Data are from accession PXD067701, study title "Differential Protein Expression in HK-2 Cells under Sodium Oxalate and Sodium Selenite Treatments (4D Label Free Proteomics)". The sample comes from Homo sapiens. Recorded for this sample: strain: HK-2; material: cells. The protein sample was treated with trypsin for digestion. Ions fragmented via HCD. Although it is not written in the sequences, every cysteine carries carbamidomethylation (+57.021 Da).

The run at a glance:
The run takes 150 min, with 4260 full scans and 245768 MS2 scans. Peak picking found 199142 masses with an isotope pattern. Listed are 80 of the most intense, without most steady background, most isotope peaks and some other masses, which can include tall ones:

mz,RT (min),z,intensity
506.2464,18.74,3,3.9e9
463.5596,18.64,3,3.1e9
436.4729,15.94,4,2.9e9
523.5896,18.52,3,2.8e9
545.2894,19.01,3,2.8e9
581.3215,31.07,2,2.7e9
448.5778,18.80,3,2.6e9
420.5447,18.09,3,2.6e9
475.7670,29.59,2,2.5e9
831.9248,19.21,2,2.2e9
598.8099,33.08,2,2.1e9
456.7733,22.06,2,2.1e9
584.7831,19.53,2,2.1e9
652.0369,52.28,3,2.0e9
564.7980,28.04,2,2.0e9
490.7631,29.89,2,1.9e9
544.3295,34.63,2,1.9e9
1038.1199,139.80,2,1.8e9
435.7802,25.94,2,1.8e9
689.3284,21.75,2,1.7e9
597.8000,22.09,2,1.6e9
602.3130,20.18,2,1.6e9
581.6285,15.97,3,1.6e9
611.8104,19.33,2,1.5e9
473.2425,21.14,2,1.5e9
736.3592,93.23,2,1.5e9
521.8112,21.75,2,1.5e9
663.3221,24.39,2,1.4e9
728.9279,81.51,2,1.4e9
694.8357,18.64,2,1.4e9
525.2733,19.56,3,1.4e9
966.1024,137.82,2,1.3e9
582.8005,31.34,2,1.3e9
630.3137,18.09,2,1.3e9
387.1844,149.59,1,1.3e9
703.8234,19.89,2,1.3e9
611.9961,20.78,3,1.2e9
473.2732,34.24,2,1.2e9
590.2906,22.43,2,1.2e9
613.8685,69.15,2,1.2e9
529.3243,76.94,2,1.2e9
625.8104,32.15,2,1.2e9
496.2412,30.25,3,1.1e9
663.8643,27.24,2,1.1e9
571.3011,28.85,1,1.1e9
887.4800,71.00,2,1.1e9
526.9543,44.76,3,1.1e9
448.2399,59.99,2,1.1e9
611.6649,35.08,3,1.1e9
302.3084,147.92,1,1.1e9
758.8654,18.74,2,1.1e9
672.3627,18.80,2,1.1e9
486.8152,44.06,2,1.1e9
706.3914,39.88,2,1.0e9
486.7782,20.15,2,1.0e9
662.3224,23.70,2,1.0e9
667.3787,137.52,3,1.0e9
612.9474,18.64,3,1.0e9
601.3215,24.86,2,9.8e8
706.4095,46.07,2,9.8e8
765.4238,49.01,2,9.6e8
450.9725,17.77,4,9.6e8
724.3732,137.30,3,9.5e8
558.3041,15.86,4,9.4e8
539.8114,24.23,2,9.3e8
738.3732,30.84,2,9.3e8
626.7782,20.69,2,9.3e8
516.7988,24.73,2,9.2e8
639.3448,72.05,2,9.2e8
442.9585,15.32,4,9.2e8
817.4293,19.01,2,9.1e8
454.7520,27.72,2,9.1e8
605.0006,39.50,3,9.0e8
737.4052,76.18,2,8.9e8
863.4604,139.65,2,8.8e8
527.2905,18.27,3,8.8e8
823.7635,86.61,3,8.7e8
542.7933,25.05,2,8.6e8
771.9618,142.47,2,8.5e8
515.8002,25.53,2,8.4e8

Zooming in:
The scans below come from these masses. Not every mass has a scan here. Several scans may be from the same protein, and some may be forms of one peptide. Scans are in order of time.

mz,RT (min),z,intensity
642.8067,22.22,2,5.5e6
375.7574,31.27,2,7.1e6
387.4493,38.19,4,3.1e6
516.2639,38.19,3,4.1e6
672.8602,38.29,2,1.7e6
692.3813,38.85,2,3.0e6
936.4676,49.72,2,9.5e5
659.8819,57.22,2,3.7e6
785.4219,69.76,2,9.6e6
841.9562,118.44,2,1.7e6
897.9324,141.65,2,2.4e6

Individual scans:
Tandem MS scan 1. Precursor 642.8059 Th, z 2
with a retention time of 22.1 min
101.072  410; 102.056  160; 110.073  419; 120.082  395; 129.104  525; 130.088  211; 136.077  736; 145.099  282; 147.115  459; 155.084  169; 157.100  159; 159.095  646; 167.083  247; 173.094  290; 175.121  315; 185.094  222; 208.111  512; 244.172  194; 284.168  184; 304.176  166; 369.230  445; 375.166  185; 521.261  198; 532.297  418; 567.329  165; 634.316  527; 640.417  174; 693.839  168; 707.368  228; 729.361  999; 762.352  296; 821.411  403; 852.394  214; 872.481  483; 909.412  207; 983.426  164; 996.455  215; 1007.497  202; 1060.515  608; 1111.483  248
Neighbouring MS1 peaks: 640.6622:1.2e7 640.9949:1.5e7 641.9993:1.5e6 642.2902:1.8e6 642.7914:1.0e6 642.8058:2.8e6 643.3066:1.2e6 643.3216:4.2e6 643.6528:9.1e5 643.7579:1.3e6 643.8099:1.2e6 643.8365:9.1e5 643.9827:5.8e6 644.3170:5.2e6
Shortlist:
* GGYWNSVSDTAK: good, 90%
Ions assigned: 129.10: y(1)-H2O | 130.09: y(1)-NH3 | 136.08: imm Y | 147.12: y(1) | 159.10: imm W | 521.26: y(5) | 707.37: y(7) | 821.41: y(8) | 1007.50: y(9)

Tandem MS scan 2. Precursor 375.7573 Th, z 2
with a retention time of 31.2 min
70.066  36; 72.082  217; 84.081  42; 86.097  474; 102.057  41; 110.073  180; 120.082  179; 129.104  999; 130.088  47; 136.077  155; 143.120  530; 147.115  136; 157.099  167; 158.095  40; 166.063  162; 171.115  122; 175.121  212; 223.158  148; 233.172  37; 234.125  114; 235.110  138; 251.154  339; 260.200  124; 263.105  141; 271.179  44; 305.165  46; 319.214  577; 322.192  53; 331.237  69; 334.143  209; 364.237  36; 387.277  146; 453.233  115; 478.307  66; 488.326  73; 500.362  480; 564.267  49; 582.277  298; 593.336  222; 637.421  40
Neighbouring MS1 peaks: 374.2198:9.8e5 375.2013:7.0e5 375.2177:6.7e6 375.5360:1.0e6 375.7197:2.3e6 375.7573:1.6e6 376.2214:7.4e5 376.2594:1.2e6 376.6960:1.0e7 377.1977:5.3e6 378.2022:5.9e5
Shortlist: no confident match

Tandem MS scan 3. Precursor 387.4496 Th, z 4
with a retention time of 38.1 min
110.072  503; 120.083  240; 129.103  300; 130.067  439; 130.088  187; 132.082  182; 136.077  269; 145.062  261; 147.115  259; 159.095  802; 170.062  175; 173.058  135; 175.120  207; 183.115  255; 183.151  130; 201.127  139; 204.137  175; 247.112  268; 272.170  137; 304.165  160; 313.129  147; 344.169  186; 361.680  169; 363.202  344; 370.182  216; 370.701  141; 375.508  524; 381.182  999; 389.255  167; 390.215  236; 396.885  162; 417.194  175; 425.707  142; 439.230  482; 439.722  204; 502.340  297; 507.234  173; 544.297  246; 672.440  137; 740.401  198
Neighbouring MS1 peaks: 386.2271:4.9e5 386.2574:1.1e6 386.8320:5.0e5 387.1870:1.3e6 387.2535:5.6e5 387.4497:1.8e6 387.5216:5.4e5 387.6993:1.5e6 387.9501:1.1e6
Shortlist:
* DGWTPLHAAAHWGK: firm, 99%
Ions assigned: 110.07: imm H | 129.10: y(1)-H2O | 130.09: y(1)-NH3 | 145.06: a(2) | 147.12: y(1) | 159.10: imm W | 173.06: b(2) | 204.14: y(2) | 363.20: y(10)³⁺ | 370.70: y(7)²⁺ | 390.22: y(3) | 396.89: y(11)³⁺ | 439.23: y(8)²⁺ | 544.30: y(10)²⁺

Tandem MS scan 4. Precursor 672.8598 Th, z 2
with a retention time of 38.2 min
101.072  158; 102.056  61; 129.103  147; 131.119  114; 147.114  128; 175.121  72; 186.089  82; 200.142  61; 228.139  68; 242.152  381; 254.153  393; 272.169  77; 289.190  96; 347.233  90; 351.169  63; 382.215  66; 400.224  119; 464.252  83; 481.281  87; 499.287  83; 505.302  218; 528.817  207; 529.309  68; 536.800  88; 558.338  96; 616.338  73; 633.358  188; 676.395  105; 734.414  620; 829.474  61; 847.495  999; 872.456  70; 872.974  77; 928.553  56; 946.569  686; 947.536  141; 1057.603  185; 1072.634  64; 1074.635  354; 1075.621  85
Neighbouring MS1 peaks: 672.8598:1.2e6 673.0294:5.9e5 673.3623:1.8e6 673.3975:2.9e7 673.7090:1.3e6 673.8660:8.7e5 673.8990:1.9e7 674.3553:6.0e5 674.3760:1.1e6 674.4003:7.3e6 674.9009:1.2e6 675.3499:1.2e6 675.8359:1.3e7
Shortlist:
* ANSPQTLLAGMNK: speculative, 35%
Ions assigned: 101.07: imm Q | 129.10: y(1)-H2O | 147.11: y(1) | 186.09: b(2) | 536.80: y(10)²⁺ | 829.47: y(8)-H2O

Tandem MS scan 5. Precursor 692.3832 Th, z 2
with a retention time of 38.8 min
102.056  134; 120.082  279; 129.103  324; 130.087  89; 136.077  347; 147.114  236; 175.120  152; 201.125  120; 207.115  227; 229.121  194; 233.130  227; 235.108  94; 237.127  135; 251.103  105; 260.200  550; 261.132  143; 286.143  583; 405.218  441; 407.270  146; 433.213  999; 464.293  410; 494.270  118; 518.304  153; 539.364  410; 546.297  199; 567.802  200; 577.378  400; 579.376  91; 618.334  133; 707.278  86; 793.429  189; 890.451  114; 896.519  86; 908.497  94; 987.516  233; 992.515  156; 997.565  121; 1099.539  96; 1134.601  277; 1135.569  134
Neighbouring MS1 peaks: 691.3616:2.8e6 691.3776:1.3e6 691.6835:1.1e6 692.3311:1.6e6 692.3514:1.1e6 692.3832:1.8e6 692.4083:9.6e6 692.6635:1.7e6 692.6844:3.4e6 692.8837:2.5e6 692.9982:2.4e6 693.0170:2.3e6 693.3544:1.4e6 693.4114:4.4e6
Shortlist:
* IGSETDLEPPVVK: fair, 80%
Ions assigned: 102.06: imm E | 129.10: y(1)-H2O | 130.09: y(1)-NH3 | 147.11: y(1) | 539.36: y(5) | 896.52: y(8) | 997.57: y(9)

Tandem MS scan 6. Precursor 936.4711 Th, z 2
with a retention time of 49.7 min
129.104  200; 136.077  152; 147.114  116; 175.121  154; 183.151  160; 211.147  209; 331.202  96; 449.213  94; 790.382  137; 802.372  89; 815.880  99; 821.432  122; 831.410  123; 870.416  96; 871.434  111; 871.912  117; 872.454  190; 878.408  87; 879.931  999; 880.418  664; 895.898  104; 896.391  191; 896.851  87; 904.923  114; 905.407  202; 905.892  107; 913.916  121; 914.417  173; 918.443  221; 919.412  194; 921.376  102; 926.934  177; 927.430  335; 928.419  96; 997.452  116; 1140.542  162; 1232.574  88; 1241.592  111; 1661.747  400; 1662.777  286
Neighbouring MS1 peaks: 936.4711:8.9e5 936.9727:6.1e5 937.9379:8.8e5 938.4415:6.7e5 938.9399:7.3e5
Shortlist:
* IPPSEMFLSETDKYSK: good, 90%
Ions assigned: 136.08: imm Y | 147.11: y(1) | 183.15: a(2) | 211.15: b(2) | 802.37: b(7) | 870.42: y(7) | 879.93: y(15)²⁺ | 927.43: prec-H2O²⁺ | 1232.57: b(11) | 1661.75: y(14)

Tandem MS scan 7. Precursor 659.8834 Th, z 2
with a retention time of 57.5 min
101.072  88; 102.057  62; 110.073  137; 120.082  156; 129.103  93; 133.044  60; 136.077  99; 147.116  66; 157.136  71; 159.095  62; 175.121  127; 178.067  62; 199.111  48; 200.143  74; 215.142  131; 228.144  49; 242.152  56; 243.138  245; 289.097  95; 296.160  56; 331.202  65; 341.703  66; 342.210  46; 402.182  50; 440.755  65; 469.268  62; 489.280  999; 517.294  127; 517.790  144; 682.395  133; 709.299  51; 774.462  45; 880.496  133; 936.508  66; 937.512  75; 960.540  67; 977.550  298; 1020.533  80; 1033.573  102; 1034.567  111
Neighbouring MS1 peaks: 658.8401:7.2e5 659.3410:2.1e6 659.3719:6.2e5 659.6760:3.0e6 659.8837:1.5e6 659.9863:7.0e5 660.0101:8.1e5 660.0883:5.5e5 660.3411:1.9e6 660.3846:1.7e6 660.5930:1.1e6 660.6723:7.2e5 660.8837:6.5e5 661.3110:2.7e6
Shortlist:
* ELVPPTPAEIPR: fair, 75%
Ions assigned: 102.06: a(1) | 175.12: y(1) | 199.11: internal PT | 215.14: a(2) | 243.14: b(2) | 341.70: y(6)²⁺ | 342.21: b(3) | 440.76: y(8)²⁺ | 489.28: y(9)²⁺ | 682.40: y(6) | 880.50: y(8) | 960.54: y(9)-NH3 | 977.55: y(9)

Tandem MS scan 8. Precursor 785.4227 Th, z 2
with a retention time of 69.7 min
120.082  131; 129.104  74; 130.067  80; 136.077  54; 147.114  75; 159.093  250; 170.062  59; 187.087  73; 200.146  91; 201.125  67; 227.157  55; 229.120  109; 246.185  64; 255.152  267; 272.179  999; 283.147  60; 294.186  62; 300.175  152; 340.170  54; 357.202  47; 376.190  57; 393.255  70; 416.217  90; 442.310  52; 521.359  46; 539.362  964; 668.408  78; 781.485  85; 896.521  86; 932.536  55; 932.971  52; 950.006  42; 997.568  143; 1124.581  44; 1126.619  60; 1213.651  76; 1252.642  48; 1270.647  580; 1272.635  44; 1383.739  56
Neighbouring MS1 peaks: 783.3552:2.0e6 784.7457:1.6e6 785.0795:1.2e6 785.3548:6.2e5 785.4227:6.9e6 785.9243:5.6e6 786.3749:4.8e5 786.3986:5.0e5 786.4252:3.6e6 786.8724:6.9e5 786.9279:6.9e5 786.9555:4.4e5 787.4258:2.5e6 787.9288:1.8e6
Shortlist:
* WIGSETDLEPPVVK: firm, 99%
Ions assigned: 129.10: y(1)-H2O | 147.11: y(1) | 159.09: imm W | 201.13: internal DL-CO | 229.12: internal DL | 246.19: y(2) | 272.18: a(2) | 294.19: internal PPV | 300.18: b(2) | 357.20: b(3) | 393.26: internal PPVV | 442.31: y(4) | 539.36: y(5) | 668.41: y(6) | 781.49: y(7) | 896.52: y(8) | 997.57: y(9) | 1126.62: y(10) | 1213.65: y(11) | 1252.64: y(12)-H2O | 1270.65: y(12) | 1383.74: y(13)

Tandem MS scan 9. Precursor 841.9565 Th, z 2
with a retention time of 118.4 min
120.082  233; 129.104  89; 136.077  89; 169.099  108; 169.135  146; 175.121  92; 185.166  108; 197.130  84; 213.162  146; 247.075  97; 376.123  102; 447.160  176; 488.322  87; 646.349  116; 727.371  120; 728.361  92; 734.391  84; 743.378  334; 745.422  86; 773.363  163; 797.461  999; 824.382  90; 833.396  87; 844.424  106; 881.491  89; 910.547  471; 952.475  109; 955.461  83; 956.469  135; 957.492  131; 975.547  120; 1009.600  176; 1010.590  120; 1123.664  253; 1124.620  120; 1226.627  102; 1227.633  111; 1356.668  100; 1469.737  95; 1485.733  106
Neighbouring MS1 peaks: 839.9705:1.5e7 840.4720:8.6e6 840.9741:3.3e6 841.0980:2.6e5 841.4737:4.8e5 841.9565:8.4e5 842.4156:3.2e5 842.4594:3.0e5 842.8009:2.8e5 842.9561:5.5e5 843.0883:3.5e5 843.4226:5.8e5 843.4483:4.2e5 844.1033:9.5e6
Shortlist:
* DMEALNVLPPDVLTR: firm, 99%
Ions assigned: 175.12: y(1) | 185.17: internal VL-CO | 213.16: internal VL | 247.08: b(2) | 376.12: b(3) | 447.16: b(4) | 488.32: y(4) | 773.36: b(7) | 797.46: y(7) | 910.55: y(8) | 1009.60: y(9) | 1123.66: y(10)

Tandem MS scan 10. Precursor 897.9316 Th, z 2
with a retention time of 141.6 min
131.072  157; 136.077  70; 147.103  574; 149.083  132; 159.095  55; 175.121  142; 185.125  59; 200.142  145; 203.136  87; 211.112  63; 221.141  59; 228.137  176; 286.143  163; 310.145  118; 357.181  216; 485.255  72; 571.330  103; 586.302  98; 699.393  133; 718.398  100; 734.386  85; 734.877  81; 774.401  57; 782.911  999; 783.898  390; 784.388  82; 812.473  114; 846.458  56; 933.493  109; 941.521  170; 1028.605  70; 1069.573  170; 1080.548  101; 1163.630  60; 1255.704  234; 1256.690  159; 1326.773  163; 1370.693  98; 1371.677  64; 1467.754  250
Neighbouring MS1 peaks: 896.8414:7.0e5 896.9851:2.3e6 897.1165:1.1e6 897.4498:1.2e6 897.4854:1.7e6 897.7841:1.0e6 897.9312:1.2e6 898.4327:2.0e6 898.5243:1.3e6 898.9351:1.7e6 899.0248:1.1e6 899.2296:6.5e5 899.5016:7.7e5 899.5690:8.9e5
Shortlist:
* DDPPDWQEILTYFR: firm, 99%
Ions assigned: 136.08: imm Y | 159.10: imm W | 175.12: y(1) | 310.15: internal DPP | 485.26: y(3) | 586.30: y(4) | 699.39: y(5) | 734.39: y(11)²⁺ | 774.40: y(12)-NH3²⁺ | 782.91: y(12)²⁺ | 812.47: y(6) | 941.52: y(7) | 1069.57: y(8) | 1370.69: y(10) | 1467.75: y(11)

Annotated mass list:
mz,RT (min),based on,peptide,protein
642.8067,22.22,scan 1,GGYWNSVSDTAK,RPS6KA3
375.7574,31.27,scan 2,unknown,-
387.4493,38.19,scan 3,DGWTPLHAAAHWGK,PPP1R12A
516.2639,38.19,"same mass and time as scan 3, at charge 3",DGWTPLHAAAHWGK,PPP1R12A
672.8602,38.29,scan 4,ANSPQTLLAGMNK (only a guess),"ABCE1, if the peptide is right"
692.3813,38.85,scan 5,IGSETDLEPPVVK (uncertain),"PPP1R12A, if the peptide is right"
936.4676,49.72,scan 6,IPPSEMFLSETDKYSK,CARS1
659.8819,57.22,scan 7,ELVPPTPAEIPR (uncertain),"ATP5MGL (or a close relative), if the peptide is right"
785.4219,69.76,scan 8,WIGSETDLEPPVVK,PPP1R12A
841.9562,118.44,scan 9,DMEALNVLPPDVLTR,CARS1
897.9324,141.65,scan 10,DDPPDWQEILTYFR,ABCE1

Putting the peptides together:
- Scans 3 and 8: 2 peptides of Protein phosphatase 1 regulatory subunit 12A (PPP1R12A, O14974). These scans cover residues 17-30 and 231-244 of its 1030 residues. Scan 5 may belong here too.
- Scans 6 and 9: 2 peptides of Cysteine--tRNA ligase, cytoplasmic (CARS1, P49589). These scans cover residues 226-240 and 685-700 of its 748 residues.